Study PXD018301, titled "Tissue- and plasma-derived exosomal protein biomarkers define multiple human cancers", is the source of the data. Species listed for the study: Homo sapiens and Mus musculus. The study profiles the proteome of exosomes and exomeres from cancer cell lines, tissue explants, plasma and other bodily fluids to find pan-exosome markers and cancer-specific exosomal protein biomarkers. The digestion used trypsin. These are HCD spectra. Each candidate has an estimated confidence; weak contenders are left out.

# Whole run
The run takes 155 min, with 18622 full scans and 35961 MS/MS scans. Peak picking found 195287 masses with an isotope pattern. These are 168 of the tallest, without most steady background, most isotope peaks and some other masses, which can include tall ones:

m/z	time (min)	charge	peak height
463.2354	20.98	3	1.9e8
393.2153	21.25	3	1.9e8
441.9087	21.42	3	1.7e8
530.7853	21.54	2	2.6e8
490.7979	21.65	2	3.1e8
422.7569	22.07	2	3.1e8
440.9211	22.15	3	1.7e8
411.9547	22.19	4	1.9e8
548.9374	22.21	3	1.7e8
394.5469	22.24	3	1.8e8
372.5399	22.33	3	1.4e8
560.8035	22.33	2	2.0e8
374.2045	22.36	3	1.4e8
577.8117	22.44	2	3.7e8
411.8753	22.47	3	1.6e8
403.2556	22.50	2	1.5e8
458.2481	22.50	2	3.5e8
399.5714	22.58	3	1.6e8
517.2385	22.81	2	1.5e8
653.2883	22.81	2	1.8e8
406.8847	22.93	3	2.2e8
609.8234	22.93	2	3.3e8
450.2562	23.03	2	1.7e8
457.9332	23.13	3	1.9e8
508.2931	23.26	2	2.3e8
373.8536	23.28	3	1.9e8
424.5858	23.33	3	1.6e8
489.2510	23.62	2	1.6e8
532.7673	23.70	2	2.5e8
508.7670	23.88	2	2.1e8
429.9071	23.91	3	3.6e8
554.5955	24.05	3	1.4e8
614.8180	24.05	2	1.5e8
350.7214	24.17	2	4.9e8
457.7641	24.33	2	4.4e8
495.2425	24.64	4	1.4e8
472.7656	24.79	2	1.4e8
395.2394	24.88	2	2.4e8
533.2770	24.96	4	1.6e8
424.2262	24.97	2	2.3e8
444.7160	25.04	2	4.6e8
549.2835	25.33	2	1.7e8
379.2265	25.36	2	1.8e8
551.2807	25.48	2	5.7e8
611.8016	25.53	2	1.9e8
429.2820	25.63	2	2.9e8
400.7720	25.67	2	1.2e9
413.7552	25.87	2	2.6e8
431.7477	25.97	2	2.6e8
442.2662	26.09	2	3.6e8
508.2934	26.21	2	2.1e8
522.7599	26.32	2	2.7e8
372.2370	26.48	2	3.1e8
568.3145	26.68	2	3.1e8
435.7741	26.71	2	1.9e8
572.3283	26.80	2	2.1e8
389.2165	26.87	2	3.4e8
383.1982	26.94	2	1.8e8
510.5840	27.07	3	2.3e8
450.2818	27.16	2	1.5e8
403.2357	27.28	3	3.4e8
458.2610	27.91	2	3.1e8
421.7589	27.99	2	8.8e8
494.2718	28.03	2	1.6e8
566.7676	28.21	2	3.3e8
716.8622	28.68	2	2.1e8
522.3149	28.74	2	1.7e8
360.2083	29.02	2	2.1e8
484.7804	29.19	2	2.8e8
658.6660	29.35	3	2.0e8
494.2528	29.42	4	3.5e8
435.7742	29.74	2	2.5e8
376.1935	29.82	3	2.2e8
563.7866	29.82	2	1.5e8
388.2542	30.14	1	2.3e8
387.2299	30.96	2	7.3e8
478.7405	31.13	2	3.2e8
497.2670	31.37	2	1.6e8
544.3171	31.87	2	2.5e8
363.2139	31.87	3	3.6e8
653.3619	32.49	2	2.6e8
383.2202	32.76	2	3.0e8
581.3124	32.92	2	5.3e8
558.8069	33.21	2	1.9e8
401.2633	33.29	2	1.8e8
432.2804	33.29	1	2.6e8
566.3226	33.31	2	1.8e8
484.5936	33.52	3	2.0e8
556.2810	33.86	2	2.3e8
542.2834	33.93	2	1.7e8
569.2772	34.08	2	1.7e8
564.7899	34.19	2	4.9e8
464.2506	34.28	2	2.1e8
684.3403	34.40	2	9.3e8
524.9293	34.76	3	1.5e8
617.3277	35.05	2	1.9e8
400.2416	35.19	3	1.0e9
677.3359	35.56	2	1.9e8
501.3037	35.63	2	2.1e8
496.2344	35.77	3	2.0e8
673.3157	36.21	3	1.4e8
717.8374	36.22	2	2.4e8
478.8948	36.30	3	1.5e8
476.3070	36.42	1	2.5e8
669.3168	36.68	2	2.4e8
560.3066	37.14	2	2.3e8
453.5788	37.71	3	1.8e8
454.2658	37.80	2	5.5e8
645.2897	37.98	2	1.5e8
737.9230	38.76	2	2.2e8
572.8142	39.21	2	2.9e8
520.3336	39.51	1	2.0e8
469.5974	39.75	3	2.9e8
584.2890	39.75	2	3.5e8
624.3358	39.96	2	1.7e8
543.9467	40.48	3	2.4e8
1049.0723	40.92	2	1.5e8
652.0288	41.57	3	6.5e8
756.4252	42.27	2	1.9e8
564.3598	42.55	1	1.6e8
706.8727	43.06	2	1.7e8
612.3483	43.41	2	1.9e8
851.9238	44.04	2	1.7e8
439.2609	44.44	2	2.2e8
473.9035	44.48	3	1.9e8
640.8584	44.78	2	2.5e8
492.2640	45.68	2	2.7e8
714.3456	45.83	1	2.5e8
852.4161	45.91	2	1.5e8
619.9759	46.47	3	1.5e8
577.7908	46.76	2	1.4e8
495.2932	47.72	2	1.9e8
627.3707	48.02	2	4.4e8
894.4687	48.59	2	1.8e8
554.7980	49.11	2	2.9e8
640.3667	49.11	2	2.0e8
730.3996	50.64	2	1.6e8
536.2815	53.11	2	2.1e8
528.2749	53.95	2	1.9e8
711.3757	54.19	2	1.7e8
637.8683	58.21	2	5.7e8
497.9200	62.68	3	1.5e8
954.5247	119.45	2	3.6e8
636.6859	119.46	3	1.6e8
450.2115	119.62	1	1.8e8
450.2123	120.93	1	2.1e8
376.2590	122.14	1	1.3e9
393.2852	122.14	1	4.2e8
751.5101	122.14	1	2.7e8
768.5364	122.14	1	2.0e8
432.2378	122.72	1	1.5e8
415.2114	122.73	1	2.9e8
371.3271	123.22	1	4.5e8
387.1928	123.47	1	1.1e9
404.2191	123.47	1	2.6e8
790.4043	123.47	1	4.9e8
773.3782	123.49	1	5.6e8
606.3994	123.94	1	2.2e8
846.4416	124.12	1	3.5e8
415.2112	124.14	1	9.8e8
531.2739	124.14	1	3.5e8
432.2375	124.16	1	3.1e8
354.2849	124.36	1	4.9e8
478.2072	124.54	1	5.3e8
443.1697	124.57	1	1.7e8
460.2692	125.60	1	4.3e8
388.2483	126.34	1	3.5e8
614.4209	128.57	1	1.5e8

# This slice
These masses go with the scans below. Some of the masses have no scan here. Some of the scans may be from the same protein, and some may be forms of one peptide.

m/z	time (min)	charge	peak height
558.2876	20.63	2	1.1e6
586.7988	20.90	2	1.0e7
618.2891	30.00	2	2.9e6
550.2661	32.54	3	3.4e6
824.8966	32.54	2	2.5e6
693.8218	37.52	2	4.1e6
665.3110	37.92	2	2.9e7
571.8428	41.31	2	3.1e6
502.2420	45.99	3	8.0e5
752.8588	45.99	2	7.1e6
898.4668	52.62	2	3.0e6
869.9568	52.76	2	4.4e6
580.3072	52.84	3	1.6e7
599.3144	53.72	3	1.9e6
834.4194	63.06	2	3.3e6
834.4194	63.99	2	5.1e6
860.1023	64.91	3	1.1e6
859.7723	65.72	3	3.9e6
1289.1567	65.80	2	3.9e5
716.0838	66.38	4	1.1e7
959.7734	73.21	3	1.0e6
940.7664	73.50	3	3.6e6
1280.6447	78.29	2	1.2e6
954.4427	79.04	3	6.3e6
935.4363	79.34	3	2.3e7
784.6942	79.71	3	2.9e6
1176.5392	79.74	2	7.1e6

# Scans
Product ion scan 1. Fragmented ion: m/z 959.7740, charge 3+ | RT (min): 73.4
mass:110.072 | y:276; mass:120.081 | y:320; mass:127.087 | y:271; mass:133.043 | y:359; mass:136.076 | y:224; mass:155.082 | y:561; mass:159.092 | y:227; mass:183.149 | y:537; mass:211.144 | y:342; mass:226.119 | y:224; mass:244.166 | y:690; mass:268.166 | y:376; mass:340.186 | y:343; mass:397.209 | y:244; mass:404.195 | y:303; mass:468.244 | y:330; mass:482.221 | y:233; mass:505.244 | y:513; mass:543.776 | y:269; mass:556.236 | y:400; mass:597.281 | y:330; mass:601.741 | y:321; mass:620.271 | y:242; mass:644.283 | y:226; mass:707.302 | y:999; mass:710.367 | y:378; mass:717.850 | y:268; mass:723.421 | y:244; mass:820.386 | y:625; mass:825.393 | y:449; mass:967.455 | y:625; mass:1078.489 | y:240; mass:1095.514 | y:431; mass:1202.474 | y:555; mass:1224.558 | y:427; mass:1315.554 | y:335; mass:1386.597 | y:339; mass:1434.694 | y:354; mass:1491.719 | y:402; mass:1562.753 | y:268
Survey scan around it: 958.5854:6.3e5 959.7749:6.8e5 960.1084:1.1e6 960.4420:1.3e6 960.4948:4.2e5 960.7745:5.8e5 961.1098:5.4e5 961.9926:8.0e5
Rank 1: AIH[Carbamidomethyl]M[Oxidation]ALDC[Carbamidomethyl]C[Carbamidomethyl]GIAGPLEQFISDTC[Carbamidomethyl]PK, 60% or [Carbamidomethyl]-AIHM[Oxidation]ALDC[Carbamidomethyl]C[Carbamidomethyl]GIAGPLEQFISDTC[Carbamidomethyl]PK, 5% or another sequence or form, 35%
Peak identities, taking the likeliest candidate: 110.07 imm(H); 120.08 imm(F); 127.09 int. GP-CO; 133.04 imm(C(cam)); 155.08 int. GP; 183.15 int. PL-CO; 211.14 int. PL; 226.12 int. AGP; 244.17 y2+; 268.17 int. GPL; 340.19 int. PLE; 397.21 int. GPLE; 404.20 y3+; 468.24 int. PLEQ; 505.24 y4+; 597.28 b5+; 601.74 b10++; 620.27 y5+; 707.30 y6+; 710.37 b6+; 717.85 y12++; 820.39 y7+; 825.39 b7+; 967.46 y8+; 1078.49 y9-NH3+; 1095.51 y9+; 1202.47 b10+; 1224.56 y10+; 1315.55 b11+; 1386.60 b12+; 1434.69 y12+; 1491.72 y13+; 1562.75 y14+

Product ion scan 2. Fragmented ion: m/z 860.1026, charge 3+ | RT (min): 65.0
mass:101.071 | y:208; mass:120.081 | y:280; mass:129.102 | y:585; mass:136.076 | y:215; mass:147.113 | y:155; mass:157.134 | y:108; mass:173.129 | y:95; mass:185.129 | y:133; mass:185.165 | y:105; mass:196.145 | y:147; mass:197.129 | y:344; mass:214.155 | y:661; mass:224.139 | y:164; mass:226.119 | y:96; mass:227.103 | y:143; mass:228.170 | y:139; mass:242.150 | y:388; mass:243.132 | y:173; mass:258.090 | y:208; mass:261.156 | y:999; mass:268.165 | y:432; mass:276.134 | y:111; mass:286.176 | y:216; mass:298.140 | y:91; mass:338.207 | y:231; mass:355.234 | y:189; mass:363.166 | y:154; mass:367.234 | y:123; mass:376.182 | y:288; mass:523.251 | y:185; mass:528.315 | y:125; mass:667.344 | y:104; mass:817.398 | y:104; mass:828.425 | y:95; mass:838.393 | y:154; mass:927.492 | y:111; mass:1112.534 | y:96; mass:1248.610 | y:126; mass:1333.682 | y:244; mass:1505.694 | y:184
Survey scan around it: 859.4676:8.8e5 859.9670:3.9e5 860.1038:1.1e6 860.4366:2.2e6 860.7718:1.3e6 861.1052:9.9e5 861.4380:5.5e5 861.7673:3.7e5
Rank 1: QLLESFQVKPC[Carbamidomethyl]PEAISEVFN[Deamidated]NK, 85% or another sequence or form, 15%
Peak identities: 101.07 a1+; 120.08 imm(F); 129.10 y1-H2O+; 147.11 y1+; 157.13 int. AI-CO; 185.13 int. AI; 214.16 a2+; 224.14 b2-H2O+; 227.10 int. PE; 228.17 int. VK; 242.15 b2+; 243.13 int. LE; 258.09 int. PC[Carbamidomethyl]; 261.16 y2+; 276.13 int. FQ; 298.14 int. PEA; 338.21 b3-NH3+; 355.23 b3+; 363.17 int. SFQ; 376.18 y3+; 523.25 y4+; 817.40 y14++; 828.43 b7-H2O+; 838.39 y7+; 927.49 b8-H2O+; 1112.53 y19++; 1248.61 y11+; 1505.69 y13+

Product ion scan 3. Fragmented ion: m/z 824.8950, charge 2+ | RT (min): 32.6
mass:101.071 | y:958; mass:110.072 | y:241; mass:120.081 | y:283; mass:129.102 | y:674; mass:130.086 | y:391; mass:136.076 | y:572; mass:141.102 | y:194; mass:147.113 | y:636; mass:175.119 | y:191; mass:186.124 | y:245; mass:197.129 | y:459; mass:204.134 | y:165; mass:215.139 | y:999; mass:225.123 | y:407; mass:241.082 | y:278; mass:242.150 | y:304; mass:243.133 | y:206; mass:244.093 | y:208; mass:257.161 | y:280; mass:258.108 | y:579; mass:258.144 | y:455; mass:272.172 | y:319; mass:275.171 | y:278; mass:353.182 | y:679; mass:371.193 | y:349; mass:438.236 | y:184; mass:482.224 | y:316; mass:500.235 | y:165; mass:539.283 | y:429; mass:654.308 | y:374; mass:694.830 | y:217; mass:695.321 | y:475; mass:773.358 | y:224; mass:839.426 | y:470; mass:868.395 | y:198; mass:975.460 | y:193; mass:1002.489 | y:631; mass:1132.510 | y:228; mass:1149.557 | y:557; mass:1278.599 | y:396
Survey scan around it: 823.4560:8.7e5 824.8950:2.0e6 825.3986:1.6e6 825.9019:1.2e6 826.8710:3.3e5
Rank 1: ELQEFYK[Carbamidomethyl]DTYQK, 75% or another sequence or form, 25%
Peak identities: 101.07 imm(Q); 120.08 imm(F); 129.10 y1-H2O+; 130.09 y1-NH3+; 136.08 imm(Y); 147.11 y1+; 215.14 a2+; 225.12 b2-H2O+; 242.15 int. LQ; 243.13 b2+; 257.16 y2-H2O+; 258.11 int. QE; 258.14 y2-NH3+; 275.17 y2+; 353.18 b3-H2O+; 371.19 b3+; 438.24 y3+; 482.22 b4-H2O+; 500.24 b4+; 539.28 y4+; 654.31 y5+; 694.83 y10-H2O++; 695.32 y10-NH3++; 839.43 y6+; 1002.49 y7+; 1149.56 y8+; 1278.60 y9+

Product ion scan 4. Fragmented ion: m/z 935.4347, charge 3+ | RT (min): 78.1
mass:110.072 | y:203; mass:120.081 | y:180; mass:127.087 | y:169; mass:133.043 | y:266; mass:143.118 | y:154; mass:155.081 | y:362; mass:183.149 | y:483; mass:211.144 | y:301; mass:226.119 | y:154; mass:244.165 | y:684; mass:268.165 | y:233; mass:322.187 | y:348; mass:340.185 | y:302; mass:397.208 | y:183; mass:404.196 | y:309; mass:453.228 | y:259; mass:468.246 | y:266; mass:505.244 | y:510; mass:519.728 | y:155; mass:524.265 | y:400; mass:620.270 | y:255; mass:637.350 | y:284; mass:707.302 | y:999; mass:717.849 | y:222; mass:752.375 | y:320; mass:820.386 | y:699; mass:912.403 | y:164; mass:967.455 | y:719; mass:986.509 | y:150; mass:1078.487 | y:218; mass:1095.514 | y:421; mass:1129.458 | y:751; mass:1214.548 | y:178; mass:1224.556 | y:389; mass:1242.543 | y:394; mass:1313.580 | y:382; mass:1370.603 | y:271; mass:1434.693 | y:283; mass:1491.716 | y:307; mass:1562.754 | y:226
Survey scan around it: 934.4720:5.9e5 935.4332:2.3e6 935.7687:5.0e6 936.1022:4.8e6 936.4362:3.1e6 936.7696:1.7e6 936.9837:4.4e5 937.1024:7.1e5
Rank 1: AIHMALDC[Carbamidomethyl]C[Carbamidomethyl]GIAGPLEQFISDTC[Carbamidomethyl]PK, 99%
Peak identities: 110.07 imm(H); 120.08 imm(F); 127.09 int. GP-CO; 133.04 imm(C(cam)); 155.08 int. GP; 183.15 int. PL-CO; 211.14 int. PL; 226.12 int. AGP; 244.17 y2+; 268.17 int. GPL; 322.19 b3+; 340.19 int. PLE; 397.21 int. GPLE; 404.20 y3+; 453.23 b4+; 468.25 int. PLEQ; 505.24 y4+; 524.27 b5+; 620.27 y5+; 637.35 b6+; 707.30 y6+; 717.85 y12++; 752.38 b7+; 820.39 y7+; 912.40 b8+; 967.46 y8+; 1078.49 y9-NH3+; 1095.51 y9+; 1129.46 b10+; 1214.55 a11+; 1224.56 y10+; 1242.54 b11+; 1313.58 b12+; 1370.60 b13+; 1434.69 y12+; 1491.72 y13+; 1562.75 y14+

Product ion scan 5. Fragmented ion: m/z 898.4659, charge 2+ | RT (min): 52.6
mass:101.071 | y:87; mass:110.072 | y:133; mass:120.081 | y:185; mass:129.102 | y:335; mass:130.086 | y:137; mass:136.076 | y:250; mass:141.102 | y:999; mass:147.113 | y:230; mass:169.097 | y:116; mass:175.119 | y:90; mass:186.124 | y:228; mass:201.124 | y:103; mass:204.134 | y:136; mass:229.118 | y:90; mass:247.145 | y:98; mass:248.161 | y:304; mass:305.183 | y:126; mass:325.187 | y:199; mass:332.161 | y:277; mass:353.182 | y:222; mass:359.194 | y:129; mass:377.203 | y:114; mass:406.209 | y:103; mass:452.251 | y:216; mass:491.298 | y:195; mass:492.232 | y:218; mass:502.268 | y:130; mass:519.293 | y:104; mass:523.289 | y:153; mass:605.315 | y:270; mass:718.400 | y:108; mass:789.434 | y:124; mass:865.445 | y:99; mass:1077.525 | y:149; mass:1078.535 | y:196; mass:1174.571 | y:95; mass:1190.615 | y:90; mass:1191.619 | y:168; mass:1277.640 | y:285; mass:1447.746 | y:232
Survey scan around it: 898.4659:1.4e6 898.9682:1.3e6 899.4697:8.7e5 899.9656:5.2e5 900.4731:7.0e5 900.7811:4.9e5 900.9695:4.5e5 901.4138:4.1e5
Rank 1: [Carbamidomethyl]-KYGISLC[Carbamidomethyl]QAILDETK, 85% or another sequence or form, 15%
Peak identities: 101.07 imm(Q); 129.10 y1-H2O+; 130.09 y1-NH3+; 136.08 imm(Y); 147.11 y1+; 186.12 b1+; 201.12 int. IS; 229.12 int. LD; 248.16 y2+; 332.16 b2-NH3+; 359.19 y3-H2O+; 377.20 y3+; 406.21 b3+; 491.30 a4+; 492.23 y4+; 502.27 b4-NH3+; 519.29 b4+; 605.32 y5+; 718.40 y6+; 789.43 y7+; 1077.53 y9+; 1078.54 b9+; 1190.62 y10+; 1191.62 b10+; 1277.64 y11+; 1447.75 y13+

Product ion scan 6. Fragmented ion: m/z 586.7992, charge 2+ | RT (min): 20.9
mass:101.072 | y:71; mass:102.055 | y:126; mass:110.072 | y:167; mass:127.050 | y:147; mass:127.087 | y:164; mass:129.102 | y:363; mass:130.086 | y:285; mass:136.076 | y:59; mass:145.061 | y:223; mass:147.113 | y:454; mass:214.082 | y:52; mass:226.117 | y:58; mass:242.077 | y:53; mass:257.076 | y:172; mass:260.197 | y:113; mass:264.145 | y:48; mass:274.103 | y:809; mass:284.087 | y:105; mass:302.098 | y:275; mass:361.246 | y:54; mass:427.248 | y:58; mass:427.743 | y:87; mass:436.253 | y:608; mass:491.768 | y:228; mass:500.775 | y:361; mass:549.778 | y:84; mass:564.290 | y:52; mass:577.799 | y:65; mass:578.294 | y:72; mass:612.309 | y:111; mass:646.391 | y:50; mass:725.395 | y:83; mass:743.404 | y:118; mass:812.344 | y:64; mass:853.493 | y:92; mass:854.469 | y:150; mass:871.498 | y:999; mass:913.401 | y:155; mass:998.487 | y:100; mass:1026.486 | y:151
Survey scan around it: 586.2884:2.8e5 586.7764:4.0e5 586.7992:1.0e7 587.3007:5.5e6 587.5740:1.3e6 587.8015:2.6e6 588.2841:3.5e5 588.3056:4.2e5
Rank 1: [Carbamidomethyl]-DEPQRETLK, 55% or D[Carbamidomethyl]EPQRETLK, 30%
Peak identities, taking the likeliest candidate: 101.07 imm(Q); 102.06 imm(E); 129.10 y1-H2O+; 130.09 y1-NH3+; 145.06 a1+; 147.11 y1+; 226.12 int. PQ; 260.20 y2+; 274.10 a2+; 284.09 b2-H2O+; 302.10 b2+; 361.25 y3+; 427.25 y7-H2O++; 427.74 y7-NH3++; 436.25 y7++; 491.77 y8-H2O++; 500.78 y8++; 577.80 p-H2O++; 612.31 int. PQRET; 646.39 y5+; 725.40 int. PQRETL; 853.49 y7-H2O+; 854.47 y7-NH3+; 871.50 y7+; 913.40 b7+; 998.49 a8+; 1026.49 b8+

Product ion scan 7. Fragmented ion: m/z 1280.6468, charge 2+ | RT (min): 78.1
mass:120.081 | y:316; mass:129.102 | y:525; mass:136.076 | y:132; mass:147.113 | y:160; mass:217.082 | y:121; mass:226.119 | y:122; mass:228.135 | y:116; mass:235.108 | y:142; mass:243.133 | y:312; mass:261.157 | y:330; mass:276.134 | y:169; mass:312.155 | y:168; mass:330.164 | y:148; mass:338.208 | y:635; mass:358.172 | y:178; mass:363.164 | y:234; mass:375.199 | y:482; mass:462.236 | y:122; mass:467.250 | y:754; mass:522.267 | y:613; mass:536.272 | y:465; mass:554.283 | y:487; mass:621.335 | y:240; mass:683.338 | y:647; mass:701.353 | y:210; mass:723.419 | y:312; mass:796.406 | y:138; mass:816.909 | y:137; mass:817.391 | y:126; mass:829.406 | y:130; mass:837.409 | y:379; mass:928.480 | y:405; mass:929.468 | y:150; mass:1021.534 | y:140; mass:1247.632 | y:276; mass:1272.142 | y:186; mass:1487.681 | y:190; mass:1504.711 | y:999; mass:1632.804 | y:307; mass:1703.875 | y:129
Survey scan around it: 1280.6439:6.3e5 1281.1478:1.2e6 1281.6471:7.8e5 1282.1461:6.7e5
Rank 1: [Gln->pyro-Glu]-QLLESFQVKPC[Carbamidomethyl]PEAISEVFNNK, 99%
Peak identities: 120.08 imm(F); 129.10 y1-H2O+; 147.11 y1+; 217.08 int. ES; 228.14 int. QV; 235.11 int. SF; 243.13 int. LE; 261.16 y2+; 276.13 int. FQ; 312.16 int. LES-H2O; 330.16 int. LES; 338.21 b3+; 358.17 y3-NH3+; 363.16 int. SFQ; 375.20 y3+; 462.24 int. SFQV; 467.25 b4+; 522.27 y4+; 536.27 b5-H2O+; 554.28 b5+; 621.34 y5+; 683.34 b6-H2O+; 701.35 b6+; 816.91 y14++; 829.41 b7+; 837.41 y7+; 928.48 b8+; 1021.53 y9+; 1247.63 y11+; 1272.14 p-NH3++; 1487.68 y13-NH3+; 1504.71 y13+; 1632.80 y14+

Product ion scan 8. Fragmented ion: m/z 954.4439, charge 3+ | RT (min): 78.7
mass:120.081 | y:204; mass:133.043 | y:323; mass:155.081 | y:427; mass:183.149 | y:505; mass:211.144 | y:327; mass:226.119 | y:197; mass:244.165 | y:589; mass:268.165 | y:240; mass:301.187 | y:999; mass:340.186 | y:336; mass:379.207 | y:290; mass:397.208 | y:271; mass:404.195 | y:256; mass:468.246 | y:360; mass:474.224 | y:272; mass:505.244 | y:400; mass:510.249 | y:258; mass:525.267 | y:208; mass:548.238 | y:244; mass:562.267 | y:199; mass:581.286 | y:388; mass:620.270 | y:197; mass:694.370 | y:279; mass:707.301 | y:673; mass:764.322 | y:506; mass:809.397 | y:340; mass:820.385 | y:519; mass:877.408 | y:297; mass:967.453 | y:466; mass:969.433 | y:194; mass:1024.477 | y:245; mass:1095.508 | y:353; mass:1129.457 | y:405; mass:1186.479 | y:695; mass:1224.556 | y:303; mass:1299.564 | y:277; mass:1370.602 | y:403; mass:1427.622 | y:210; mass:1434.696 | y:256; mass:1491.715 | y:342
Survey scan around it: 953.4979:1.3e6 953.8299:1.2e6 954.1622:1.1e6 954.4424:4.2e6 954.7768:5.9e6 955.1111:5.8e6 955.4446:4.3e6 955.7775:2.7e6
Against scan 4, the neutral mass is about 57.03 Da heavier. Shared peaks include scan 4's y5+, y6+, y7+, y8+, y9+, y10+, y12+ and y13+. Moved by the same mass: that scan's b3+ to 379.21, b4+ to 510.25, b5+ to 581.29, b6+ to 694.37, b7+ to 809.40.
Rank 1: AIH[Carbamidomethyl]MALDC[Carbamidomethyl]C[Carbamidomethyl]GIAGPLEQFISDTC[Carbamidomethyl]PK, 55% or [Carbamidomethyl]-AIHMALDC[Carbamidomethyl]C[Carbamidomethyl]GIAGPLEQFISDTC[Carbamidomethyl]PK, 10% or another sequence or form, 35%
Peak identities, taking the likeliest candidate: 120.08 imm(F); 133.04 imm(C(cam)); 155.08 int. GP; 183.15 int. PL-CO; 211.14 int. PL; 226.12 int. AGP; 244.17 y2+; 268.17 int. GPL; 340.19 int. PLE; 379.21 b3+; 397.21 int. GPLE; 404.20 y3+; 468.25 int. PLEQ; 505.24 y4+; 510.25 b4+; 581.29 b5+; 620.27 y5+; 694.37 b6+; 707.30 y6+; 809.40 b7+; 820.39 y7+; 967.45 y8+; 969.43 b8+; 1095.51 y9+; 1129.46 b9+; 1186.48 b10+; 1224.56 y10+; 1299.56 b11+; 1370.60 b12+; 1427.62 b13+; 1434.70 y12+; 1491.72 y13+

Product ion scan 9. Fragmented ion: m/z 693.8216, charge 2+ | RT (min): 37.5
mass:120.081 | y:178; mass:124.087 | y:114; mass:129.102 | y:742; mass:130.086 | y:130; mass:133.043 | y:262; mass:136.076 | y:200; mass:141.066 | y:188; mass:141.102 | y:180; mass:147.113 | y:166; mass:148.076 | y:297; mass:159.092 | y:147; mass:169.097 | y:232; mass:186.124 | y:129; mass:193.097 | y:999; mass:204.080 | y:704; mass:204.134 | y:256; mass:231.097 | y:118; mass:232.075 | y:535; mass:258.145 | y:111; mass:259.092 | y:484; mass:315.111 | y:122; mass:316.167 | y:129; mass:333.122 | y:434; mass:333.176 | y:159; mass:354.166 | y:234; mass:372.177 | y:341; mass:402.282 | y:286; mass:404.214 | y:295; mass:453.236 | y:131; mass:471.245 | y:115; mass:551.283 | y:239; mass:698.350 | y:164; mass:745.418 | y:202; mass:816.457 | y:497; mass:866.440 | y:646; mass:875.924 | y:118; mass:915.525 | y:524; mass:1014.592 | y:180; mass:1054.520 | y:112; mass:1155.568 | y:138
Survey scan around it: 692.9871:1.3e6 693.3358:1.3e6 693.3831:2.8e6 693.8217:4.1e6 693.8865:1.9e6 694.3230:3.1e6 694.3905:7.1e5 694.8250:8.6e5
Rank 1: C[Carbamidomethyl]ATSTPAFFAE[Carbamidomethyl]K, 70% or another sequence or form, 30%
Peak identities: 120.08 imm(F); 129.10 y1-H2O+; 130.09 y1-NH3+; 133.04 a1+; 147.11 y1+; 204.08 a2+; 232.08 b2+; 315.11 b3-H2O+; 316.17 int. PAF; 333.12 b3+; 333.18 y2+; 404.21 y3+; 551.28 y4+; 698.35 y5+; 866.44 y7+; 1054.52 y9+; 1155.57 y10+

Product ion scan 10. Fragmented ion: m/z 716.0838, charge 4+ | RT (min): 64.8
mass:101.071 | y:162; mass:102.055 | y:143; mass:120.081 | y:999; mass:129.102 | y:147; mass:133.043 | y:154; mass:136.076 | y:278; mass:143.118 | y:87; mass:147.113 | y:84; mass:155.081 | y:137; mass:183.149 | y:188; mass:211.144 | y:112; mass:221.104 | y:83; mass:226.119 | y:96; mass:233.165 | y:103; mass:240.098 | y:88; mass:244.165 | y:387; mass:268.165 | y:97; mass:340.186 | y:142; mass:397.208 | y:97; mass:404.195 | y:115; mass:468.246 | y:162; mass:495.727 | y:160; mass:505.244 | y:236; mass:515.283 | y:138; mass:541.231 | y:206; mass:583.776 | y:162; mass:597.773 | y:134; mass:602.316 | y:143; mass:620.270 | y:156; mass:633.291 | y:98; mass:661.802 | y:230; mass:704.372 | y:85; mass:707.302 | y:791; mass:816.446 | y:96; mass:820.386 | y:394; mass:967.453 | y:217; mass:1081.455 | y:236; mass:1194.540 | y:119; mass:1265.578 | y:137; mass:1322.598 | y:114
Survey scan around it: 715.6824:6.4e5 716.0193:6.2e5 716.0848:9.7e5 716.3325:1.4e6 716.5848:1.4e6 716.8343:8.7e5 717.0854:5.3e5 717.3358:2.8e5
Rank 1: no peptide assigned

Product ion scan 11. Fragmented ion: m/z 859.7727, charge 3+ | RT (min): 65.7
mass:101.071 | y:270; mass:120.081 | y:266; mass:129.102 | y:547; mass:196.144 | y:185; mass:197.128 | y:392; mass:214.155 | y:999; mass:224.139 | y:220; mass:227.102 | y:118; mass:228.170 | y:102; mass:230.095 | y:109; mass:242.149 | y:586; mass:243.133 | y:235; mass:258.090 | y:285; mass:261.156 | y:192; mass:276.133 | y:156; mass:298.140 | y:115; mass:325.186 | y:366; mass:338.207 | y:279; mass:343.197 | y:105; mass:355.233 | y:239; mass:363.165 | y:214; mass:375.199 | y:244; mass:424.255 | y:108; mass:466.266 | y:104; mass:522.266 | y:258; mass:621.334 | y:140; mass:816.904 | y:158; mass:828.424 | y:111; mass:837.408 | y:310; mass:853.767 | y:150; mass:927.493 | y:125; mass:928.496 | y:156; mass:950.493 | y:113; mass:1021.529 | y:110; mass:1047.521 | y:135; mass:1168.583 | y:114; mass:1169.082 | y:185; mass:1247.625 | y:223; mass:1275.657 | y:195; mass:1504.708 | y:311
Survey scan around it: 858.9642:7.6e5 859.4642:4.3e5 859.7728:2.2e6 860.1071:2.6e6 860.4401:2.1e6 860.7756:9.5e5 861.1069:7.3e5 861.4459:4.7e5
Against scan 2, this peptide measures about 0.99 Da lighter. Recurring here: scan 2's b2+, b3+ and y2+. Shifted by that mass: that scan's y3+ to 375.20, y4+ to 522.27, y7+ to 837.41, y11+ to 1247.63, y13+ to 1504.71.
Rank 1: QLLESFQVKPC[Carbamidomethyl]PEAISEVFNNK, 99%
Peak identities: 101.07 a1+; 120.08 imm(F); 129.10 y1-H2O+; 214.16 a2+; 224.14 b2-H2O+; 227.10 int. PE; 228.17 int. VK; 230.10 int. PC[Carbamidomethyl]-CO; 242.15 b2+; 243.13 int. LE; 258.09 int. PC[Carbamidomethyl]; 261.16 y2+; 276.13 int. FQ; 298.14 int. PEA; 338.21 b3-NH3+; 355.23 b3+; 363.17 int. SFQ; 375.20 y3+; 466.27 b4-H2O+; 522.27 y4+; 621.33 y5+; 816.90 y14++; 828.42 b7-H2O+; 837.41 y7+; 853.77 p-H2O+++; 927.49 b8-H2O+; 950.49 y8+; 1021.53 y9+; 1047.52 y18++; 1168.58 y20++; 1169.08 y20++ isotope; 1247.63 y11+; 1504.71 y13+

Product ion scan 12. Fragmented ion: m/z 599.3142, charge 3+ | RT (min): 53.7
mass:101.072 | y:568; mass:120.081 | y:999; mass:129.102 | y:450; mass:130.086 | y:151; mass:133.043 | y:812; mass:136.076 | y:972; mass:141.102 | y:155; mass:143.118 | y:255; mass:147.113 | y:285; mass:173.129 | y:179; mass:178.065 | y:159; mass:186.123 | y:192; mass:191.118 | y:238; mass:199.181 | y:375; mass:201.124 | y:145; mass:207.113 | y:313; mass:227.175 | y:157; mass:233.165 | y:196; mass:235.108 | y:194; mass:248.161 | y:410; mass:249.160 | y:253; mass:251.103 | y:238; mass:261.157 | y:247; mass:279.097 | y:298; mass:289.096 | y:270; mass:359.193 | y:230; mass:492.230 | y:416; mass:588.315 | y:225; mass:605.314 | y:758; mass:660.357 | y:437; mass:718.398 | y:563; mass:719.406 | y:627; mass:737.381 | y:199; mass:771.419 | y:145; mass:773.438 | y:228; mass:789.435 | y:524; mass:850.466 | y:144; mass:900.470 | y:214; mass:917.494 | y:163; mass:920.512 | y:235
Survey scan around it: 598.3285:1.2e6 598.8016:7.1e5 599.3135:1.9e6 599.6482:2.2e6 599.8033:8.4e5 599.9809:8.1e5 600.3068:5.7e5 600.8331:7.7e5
The same neutral mass as scan 5, at another charge. The peaks in common include scan 5's b1+, y1+, y2+, y4+, y5+, y6+ and y7+.
Rank 1: [Carbamidomethyl]-KYGISLC[Carbamidomethyl]QAILDETK, 70% or K[Carbamidomethyl]YGISLC[Carbamidomethyl]QAILDETK, 20%
Peak identities, taking the likeliest candidate: 101.07 imm(Q); 129.10 y1-H2O+; 130.09 y1-NH3+; 133.04 imm(C(cam)); 136.08 imm(Y); 147.11 y1+; 173.13 int. IS-CO; 186.12 b1+; 199.18 int. IL-CO; 201.12 int. IS; 227.18 int. IL; 248.16 y2+; 289.10 int. C[Carbamidomethyl]Q; 359.19 y3-H2O+; 492.23 y4+; 588.32 b5-H2O+; 605.31 y5+; 718.40 y6+; 719.41 b6+; 771.42 y7-H2O+; 789.44 y7+; 900.47 y8-NH3+; 917.49 y8+

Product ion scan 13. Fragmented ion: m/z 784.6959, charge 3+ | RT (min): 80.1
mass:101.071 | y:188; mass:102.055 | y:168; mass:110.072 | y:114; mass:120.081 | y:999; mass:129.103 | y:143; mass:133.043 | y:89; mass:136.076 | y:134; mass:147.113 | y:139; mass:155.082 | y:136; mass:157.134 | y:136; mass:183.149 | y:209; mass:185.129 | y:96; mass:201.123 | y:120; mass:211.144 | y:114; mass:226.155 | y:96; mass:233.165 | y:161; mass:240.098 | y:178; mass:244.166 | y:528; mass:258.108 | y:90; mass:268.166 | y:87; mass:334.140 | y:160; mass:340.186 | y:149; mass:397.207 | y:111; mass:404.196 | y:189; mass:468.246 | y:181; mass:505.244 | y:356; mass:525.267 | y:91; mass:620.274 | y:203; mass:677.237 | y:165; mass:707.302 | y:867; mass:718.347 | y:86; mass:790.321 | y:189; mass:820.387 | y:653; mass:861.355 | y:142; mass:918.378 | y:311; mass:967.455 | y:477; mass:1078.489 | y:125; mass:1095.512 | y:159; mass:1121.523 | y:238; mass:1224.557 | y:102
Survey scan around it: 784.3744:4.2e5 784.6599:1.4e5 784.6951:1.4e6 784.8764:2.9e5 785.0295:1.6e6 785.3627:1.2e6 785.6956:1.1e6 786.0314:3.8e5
Against scan 4, this peptide measures about 452.22 Da lighter. Recurring here: scan 4's y3+, y4+, y5+, y6+, y7+, y8+, y9+ and y10+. Moved by the same mass: that scan's b6+ to 185.13 (b2+ here), b10+ to 677.24 (b6+ here), b11+ to 790.32 (b7+ here), b12+ to 861.36 (b8+ here), b13+ to 918.38 (b9+ here).
Rank 1: ALDC[Carbamidomethyl]C[Carbamidomethyl]GIAGPLEQFISDTC[Carbamidomethyl]PK, 99%
Peak identities: 101.07 imm(Q); 102.06 imm(E); 120.08 imm(F); 129.10 y1-H2O+; 133.04 imm(C(cam)); 147.11 y1+; 155.08 int. GP; 157.13 a2+; 183.15 int. PL-CO; 185.13 b2+; 201.12 int. IS; 211.14 int. PL; 226.16 y2-H2O+; 240.10 int. EQ-H2O; 244.17 y2+; 258.11 int. EQ; 268.17 int. GPL; 340.19 int. PLE; 397.21 int. GPLE; 404.20 y3+; 468.25 int. PLEQ; 505.24 y4+; 620.27 y5+; 677.24 b6+; 707.30 y6+; 790.32 b7+; 820.39 y7+; 861.36 b8+; 918.38 b9+; 967.46 y8+; 1078.49 y9-NH3+; 1095.51 y9+; 1224.56 y10+

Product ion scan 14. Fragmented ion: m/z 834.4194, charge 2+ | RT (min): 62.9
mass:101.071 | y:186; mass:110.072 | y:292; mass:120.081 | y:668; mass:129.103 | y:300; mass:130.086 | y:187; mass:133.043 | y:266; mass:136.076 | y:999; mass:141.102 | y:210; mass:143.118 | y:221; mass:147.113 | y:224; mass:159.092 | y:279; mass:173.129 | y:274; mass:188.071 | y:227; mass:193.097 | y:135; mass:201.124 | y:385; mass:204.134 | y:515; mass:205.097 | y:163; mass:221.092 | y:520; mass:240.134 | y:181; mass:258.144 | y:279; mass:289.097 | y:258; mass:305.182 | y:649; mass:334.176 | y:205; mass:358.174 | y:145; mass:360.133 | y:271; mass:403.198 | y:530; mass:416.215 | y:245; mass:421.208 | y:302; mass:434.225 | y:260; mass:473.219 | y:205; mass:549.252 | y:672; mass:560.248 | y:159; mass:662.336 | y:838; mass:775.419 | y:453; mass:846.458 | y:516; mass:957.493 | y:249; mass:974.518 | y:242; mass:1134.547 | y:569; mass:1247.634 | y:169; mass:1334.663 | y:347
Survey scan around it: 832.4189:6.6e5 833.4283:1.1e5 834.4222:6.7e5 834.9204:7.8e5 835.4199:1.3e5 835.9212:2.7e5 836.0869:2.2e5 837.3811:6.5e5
Rank 1: YGISLC[Carbamidomethyl]QAILDE[Carbamidomethyl]TK, 40% or YGISLC[Carbamidomethyl]QAILDETK[Carbamidomethyl], 5% or another sequence or form, 55%
Peak identities, taking the likeliest candidate: 101.07 imm(Q); 129.10 y1-H2O+; 130.09 y1-NH3+; 133.04 imm(C(cam)); 136.08 imm(Y); 147.11 y1+; 173.13 int. IS-CO; 193.10 a2+; 201.12 int. IS; 221.09 b2+; 240.13 int. GIS-H2O; 258.14 int. GIS; 289.10 int. C[Carbamidomethyl]Q; 334.18 b3+; 360.13 int. C[Carbamidomethyl]QA; 403.20 b4-H2O+; 416.22 y3-H2O+; 421.21 b4+; 434.23 y3+; 473.22 int. LC[Carbamidomethyl]QA; 549.25 y4+; 662.34 y5+; 775.42 y6+; 846.46 y7+; 957.49 y8-NH3+; 974.52 y8+; 1134.55 y9+; 1247.63 y10+; 1334.66 y11+

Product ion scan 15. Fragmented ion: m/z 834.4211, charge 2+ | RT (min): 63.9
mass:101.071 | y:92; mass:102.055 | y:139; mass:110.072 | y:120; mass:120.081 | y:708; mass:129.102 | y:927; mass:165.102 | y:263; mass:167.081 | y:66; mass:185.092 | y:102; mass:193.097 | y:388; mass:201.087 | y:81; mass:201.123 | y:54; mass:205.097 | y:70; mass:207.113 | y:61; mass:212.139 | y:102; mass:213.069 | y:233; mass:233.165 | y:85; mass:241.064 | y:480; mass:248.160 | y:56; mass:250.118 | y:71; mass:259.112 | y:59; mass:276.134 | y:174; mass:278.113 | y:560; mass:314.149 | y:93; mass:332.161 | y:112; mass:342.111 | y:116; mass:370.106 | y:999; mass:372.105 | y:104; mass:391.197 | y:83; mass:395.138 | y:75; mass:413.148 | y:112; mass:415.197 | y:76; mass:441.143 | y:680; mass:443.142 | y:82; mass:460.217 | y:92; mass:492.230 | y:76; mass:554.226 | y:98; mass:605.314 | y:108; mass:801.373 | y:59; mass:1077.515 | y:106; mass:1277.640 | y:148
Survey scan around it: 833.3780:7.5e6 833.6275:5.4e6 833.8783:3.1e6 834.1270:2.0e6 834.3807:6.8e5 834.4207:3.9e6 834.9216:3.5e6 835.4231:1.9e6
Rank 1: [Carbamidomethyl]-YGISLC[Carbamidomethyl]QAILDETK, 35% or another sequence or form, 65%
Peak identities: 101.07 imm(Q); 102.06 imm(E); 129.10 y1-H2O+; 193.10 a1+; 248.16 y2+; 250.12 a2+; 278.11 b2+; 391.20 b3+; 460.22 b4-H2O+; 492.23 y4+; 605.31 y5+; 1077.52 y9+; 1277.64 y11+

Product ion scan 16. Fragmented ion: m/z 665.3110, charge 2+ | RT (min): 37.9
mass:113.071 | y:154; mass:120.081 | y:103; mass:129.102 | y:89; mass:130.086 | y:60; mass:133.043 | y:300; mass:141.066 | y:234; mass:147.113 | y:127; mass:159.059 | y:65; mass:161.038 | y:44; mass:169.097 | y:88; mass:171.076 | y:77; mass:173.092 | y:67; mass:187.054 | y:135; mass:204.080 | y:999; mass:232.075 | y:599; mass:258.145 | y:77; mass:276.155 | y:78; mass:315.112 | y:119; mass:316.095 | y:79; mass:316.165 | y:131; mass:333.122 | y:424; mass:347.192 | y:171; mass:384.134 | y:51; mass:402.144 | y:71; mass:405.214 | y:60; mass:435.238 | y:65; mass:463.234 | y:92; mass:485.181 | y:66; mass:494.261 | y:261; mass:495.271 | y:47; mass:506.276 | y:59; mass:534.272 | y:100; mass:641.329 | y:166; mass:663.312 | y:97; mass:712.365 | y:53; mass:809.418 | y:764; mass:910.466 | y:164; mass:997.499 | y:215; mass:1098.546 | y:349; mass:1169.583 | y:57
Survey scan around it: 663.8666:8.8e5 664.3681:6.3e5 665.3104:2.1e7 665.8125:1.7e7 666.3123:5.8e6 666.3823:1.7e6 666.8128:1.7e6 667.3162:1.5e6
Rank 1: C[Carbamidomethyl]ATSTPAFFAEK, 99%
Peak identities: 120.08 imm(F); 129.10 y1-H2O+; 130.09 y1-NH3+; 133.04 a1+; 147.11 y1+; 169.10 int. PA; 173.09 int. AT; 204.08 a2+; 232.08 b2+; 258.15 y2-H2O+; 276.16 y2+; 315.11 b3-H2O+; 316.17 int. PAF; 333.12 b3+; 347.19 y3+; 402.14 b4-H2O+; 405.21 y7++; 463.23 int. PAFF; 494.26 y4+; 534.27 int. PAFFA; 641.33 y5+; 663.31 int. PAFFAE; 712.37 y6+; 809.42 y7+; 910.47 y8+; 997.50 y9+; 1098.55 y10+; 1169.58 y11+

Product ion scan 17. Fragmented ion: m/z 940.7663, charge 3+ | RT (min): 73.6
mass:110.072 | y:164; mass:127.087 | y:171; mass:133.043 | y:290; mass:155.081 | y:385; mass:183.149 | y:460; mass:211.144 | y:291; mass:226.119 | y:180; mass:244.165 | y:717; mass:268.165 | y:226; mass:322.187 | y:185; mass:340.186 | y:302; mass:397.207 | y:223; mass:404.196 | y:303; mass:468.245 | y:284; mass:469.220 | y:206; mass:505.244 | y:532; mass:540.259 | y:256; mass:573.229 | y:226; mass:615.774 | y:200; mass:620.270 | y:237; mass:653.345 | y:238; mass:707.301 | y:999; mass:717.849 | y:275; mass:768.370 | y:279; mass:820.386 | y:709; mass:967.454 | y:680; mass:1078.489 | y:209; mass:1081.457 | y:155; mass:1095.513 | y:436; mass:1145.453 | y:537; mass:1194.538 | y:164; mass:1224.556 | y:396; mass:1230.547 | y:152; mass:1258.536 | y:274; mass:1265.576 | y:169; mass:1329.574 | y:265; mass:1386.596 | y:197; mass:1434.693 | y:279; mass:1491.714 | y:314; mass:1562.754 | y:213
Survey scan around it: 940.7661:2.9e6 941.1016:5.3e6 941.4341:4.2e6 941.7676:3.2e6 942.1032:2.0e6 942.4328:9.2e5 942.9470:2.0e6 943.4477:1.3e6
Compared with scan 4, the neutral mass is about 15.99 Da heavier. Recurring here: that scan's y7+, y8+, y9+, y10+, y12+, y12++, y13+ and y14+. Shifted by that mass: scan 4's b4+ to 469.22, b5+ to 540.26, b6+ to 653.35, b7+ to 768.37, b10+ to 1145.45.
Rank 1: AIHM[Oxidation]ALDC[Carbamidomethyl]C[Carbamidomethyl]GIAGPLEQFISDTC[Carbamidomethyl]PK, 99%
Peak identities: 110.07 imm(H); 127.09 int. GP-CO; 133.04 imm(C(cam)); 155.08 int. GP; 183.15 int. PL-CO; 211.14 int. PL; 226.12 int. AGP; 244.17 y2+; 268.17 int. GPL; 322.19 b3+; 340.19 int. PLE; 397.21 int. GPLE; 404.20 y3+; 468.25 int. PLEQ; 469.22 b4+; 505.24 y4+; 540.26 b5+; 573.23 b10++; 620.27 y5+; 653.35 b6+; 707.30 y6+; 717.85 y12++; 768.37 b7+; 820.39 y7+; 967.45 y8+; 1078.49 y9-NH3+; 1081.46 b10-CH4SO+; 1095.51 y9+; 1145.45 b10+; 1194.54 b11-CH4SO+; 1224.56 y10+; 1230.55 a11+; 1258.54 b11+; 1265.58 b12-CH4SO+; 1329.57 b12+; 1386.60 b13+; 1434.69 y12+; 1491.71 y13+; 1562.75 y14+

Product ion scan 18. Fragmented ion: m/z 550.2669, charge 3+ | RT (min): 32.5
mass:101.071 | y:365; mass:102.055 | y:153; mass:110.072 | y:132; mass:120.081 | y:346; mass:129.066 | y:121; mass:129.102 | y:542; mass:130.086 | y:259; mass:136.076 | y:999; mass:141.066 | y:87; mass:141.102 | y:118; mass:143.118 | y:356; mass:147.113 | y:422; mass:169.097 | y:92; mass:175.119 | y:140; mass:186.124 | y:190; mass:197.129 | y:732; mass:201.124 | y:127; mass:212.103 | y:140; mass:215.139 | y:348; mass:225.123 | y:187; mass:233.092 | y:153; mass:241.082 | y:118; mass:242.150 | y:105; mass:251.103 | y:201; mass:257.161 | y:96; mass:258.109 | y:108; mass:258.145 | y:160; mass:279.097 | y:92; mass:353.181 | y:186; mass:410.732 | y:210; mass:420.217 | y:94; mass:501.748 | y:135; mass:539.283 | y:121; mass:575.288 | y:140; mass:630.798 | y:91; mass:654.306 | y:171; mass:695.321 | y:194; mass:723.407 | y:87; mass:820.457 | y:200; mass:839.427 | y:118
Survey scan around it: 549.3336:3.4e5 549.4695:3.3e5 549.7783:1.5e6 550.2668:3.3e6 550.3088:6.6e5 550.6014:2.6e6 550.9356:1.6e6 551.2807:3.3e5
Rank 1: ELQEFYK[Carbamidomethyl]DTYQK, 90%
Peak identities: 101.07 imm(Q); 102.06 a1+; 120.08 imm(F); 129.10 y1-H2O+; 130.09 y1-NH3+; 136.08 imm(Y); 147.11 y1+; 215.14 a2+; 225.12 b2-H2O+; 242.15 int. LQ; 257.16 y2-H2O+; 258.11 int. QE; 258.15 y2-NH3+; 353.18 b3-H2O+; 420.22 y6++; 501.75 y7++; 539.28 y4+; 575.29 y8++; 630.80 y9-H2O++; 654.31 y5+; 695.32 y10-NH3++; 839.43 y6+

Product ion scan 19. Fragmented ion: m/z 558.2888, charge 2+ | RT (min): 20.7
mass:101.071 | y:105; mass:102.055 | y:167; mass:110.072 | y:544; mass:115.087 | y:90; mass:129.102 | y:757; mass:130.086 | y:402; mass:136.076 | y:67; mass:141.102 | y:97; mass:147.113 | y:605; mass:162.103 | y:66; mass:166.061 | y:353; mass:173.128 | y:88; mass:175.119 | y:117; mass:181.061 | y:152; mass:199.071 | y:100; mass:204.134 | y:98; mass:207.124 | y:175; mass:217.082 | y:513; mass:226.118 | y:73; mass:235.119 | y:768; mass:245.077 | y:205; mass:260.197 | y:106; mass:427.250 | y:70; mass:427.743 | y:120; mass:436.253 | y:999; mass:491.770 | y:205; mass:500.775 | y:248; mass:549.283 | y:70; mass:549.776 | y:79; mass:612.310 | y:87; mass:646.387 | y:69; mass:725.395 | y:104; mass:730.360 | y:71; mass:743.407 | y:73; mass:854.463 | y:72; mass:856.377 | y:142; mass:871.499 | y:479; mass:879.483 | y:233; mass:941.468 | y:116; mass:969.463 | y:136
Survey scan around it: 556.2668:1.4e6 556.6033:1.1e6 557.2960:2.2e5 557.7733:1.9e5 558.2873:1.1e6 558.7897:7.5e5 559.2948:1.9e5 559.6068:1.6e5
Rank 1: DEPQRETLK, 99%
Peak identities: 101.07 imm(Q); 102.06 imm(E); 129.10 y1-H2O+; 130.09 y1-NH3+; 147.11 y1+; 217.08 a2+; 226.12 int. PQ; 245.08 b2+; 260.20 y2+; 427.25 y7-H2O++; 427.74 y7-NH3++; 436.25 y7++; 491.77 y8-H2O++; 500.78 y8++; 549.28 p-H2O++; 549.78 p-NH3++; 612.31 int. PQRET; 646.39 y5+; 725.40 int. PQRETL; 856.38 b7+; 871.50 y7+; 941.47 a8+; 969.46 b8+

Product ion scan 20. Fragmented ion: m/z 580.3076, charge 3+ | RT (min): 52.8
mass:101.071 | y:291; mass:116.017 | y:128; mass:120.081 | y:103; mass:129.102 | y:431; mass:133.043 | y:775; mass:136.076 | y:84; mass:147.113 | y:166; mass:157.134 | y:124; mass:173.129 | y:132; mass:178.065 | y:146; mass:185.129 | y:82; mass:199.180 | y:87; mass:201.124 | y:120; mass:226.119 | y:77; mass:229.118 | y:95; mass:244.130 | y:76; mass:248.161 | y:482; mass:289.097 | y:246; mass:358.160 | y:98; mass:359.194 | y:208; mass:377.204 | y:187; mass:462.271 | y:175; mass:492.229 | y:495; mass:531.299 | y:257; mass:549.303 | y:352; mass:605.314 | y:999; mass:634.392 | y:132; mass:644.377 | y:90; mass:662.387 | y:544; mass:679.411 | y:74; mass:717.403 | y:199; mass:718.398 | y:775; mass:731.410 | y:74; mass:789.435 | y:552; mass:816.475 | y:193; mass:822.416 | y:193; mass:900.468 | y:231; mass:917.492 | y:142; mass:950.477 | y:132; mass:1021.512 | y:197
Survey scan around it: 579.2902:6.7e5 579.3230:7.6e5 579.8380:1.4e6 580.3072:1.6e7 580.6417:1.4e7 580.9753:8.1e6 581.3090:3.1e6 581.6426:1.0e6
Compared with scan 5, this peptide measures about 57.02 Da lighter. Recurring here: that scan's y1+, y2+, y3+, y4+, y5+, y6+ and y7+. Moved by the same mass: scan 5's b4+ to 462.27, b9+ to 1021.51.
Rank 1: KYGISLC[Carbamidomethyl]QAILDETK, 99%
Peak identities: 101.07 imm(Q); 129.10 y1-H2O+; 133.04 imm(C(cam)); 136.08 imm(Y); 147.11 y1+; 157.13 int. AI-CO; 173.13 int. IS-CO; 185.13 int. AI; 201.12 int. IS; 229.12 int. LD; 248.16 y2+; 289.10 int. C[Carbamidomethyl]Q; 358.16 int. LDE; 359.19 y3-H2O+; 377.20 y3+; 462.27 b4+; 492.23 y4+; 549.30 b5+; 605.31 y5+; 634.39 a6+; 644.38 b6-H2O+; 662.39 b6+; 718.40 y6+; 789.44 y7+; 822.42 b7+; 900.47 y8-NH3+; 917.49 y8+; 950.48 b8+; 1021.51 b9+

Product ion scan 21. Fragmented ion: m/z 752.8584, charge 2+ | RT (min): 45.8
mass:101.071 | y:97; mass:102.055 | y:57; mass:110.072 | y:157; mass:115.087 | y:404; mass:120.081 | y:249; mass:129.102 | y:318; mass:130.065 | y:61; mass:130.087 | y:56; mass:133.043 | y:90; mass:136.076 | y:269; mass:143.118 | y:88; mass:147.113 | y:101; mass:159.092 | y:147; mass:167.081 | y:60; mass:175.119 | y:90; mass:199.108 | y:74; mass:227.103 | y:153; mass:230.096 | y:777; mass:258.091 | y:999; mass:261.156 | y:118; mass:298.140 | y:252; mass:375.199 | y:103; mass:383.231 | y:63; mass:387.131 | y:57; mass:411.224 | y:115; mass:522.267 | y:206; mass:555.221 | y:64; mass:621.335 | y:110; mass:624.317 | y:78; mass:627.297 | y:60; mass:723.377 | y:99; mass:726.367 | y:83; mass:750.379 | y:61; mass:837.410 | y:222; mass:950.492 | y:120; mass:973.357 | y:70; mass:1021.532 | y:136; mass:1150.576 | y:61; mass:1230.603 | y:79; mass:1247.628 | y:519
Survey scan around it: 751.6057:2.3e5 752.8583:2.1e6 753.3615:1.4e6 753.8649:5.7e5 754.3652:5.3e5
Compared with scan 11, the neutral mass is about 1072.59 Da lighter. Shared peaks include scan 11's y2+, y3+, y4+, y5+, y7+, y8+, y9+ and y11+.
Rank 1: PC[Carbamidomethyl]PEAISEVFNNK, 99%
Peak identities: 102.06 imm(E); 120.08 imm(F); 129.10 y1-H2O+; 130.09 y1-NH3+; 133.04 imm(C(cam)); 147.11 y1+; 199.11 int. PE-CO; 227.10 int. PE; 230.10 a2+; 258.09 b2+; 261.16 y2+; 298.14 int. PEA; 375.20 y3+; 387.13 int. C[Carbamidomethyl]PE; 411.22 int. PEAI; 522.27 y4+; 555.22 b5+; 621.34 y5+; 624.32 y11++; 627.30 int. PEAISE; 750.38 y6+; 837.41 y7+; 950.49 y8+; 1021.53 y9+; 1150.58 y10+; 1230.60 y11-NH3+; 1247.63 y11+

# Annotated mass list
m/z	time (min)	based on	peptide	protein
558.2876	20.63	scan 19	DEPQRETLK	Cd9
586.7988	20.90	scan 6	[Carbamidomethyl]-DEPQRETLK (site uncertain)	Cd9
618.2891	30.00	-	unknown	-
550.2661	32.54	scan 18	ELQEFYK[Carbamidomethyl]DTYQK	Cd9
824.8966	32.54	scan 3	ELQEFYK[Carbamidomethyl]DTYQK (uncertain)	Cd9, if the peptide is right
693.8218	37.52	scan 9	C[Carbamidomethyl]ATSTPAFFAE[Carbamidomethyl]K (uncertain)	Anxa1, if the peptide is right
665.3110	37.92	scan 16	C[Carbamidomethyl]ATSTPAFFAEK	Anxa1
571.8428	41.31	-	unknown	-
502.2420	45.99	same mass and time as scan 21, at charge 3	PC[Carbamidomethyl]PEAISEVFNNK	Cd9
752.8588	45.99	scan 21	PC[Carbamidomethyl]PEAISEVFNNK	Cd9
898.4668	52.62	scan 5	[Carbamidomethyl]-KYGISLC[Carbamidomethyl]QAILDETK	Anxa1
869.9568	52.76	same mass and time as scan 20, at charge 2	KYGISLC[Carbamidomethyl]QAILDETK	Anxa1
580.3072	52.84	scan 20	KYGISLC[Carbamidomethyl]QAILDETK	Anxa1
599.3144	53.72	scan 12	[Carbamidomethyl]-KYGISLC[Carbamidomethyl]QAILDETK (site uncertain)	Anxa1
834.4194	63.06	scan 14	YGISLC[Carbamidomethyl]QAILDE[Carbamidomethyl]TK (only a guess)	Anxa1, if the peptide is right
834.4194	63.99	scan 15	[Carbamidomethyl]-YGISLC[Carbamidomethyl]QAILDETK (only a guess)	Anxa1, if the peptide is right
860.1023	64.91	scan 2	QLLESFQVKPC[Carbamidomethyl]PEAISEVFN[Deamidated]NK	Cd9
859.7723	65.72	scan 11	QLLESFQVKPC[Carbamidomethyl]PEAISEVFNNK	Cd9
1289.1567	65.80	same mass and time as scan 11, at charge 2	QLLESFQVKPC[Carbamidomethyl]PEAISEVFNNK	Cd9
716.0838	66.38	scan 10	unknown	-
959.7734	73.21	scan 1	AIH[Carbamidomethyl]M[Oxidation]ALDC[Carbamidomethyl]C[Carbamidomethyl]GIAGPLEQFISDTC[Carbamidomethyl]PK (uncertain)	Cd9, if the peptide is right
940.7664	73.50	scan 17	AIHM[Oxidation]ALDC[Carbamidomethyl]C[Carbamidomethyl]GIAGPLEQFISDTC[Carbamidomethyl]PK	Cd9
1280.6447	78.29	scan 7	[Gln->pyro-Glu]-QLLESFQVKPC[Carbamidomethyl]PEAISEVFNNK	Cd9
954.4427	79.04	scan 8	AIH[Carbamidomethyl]MALDC[Carbamidomethyl]C[Carbamidomethyl]GIAGPLEQFISDTC[Carbamidomethyl]PK (uncertain)	Cd9, if the peptide is right
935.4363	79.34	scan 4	AIHMALDC[Carbamidomethyl]C[Carbamidomethyl]GIAGPLEQFISDTC[Carbamidomethyl]PK	Cd9
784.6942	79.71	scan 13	ALDC[Carbamidomethyl]C[Carbamidomethyl]GIAGPLEQFISDTC[Carbamidomethyl]PK	Cd9
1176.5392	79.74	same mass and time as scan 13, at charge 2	ALDC[Carbamidomethyl]C[Carbamidomethyl]GIAGPLEQFISDTC[Carbamidomethyl]PK	Cd9

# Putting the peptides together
- Scans 2, 4, 6, 7, 11, 13, 17, 18, 19 and 21: 6 peptides of CD9 antigen (Cd9, P40240). These scans cover residues 118-129, 134-167 and 169-190 of its 226 residues. Scans 1, 3 and 8 may belong here too.
- Scans 5, 12, 16 and 20: 2 peptides of Annexin A1 (Anxa1, P10107). These scans cover residues 270-281 and 318-332 of its 346 residues. Scans 9, 14 and 15 may belong here too.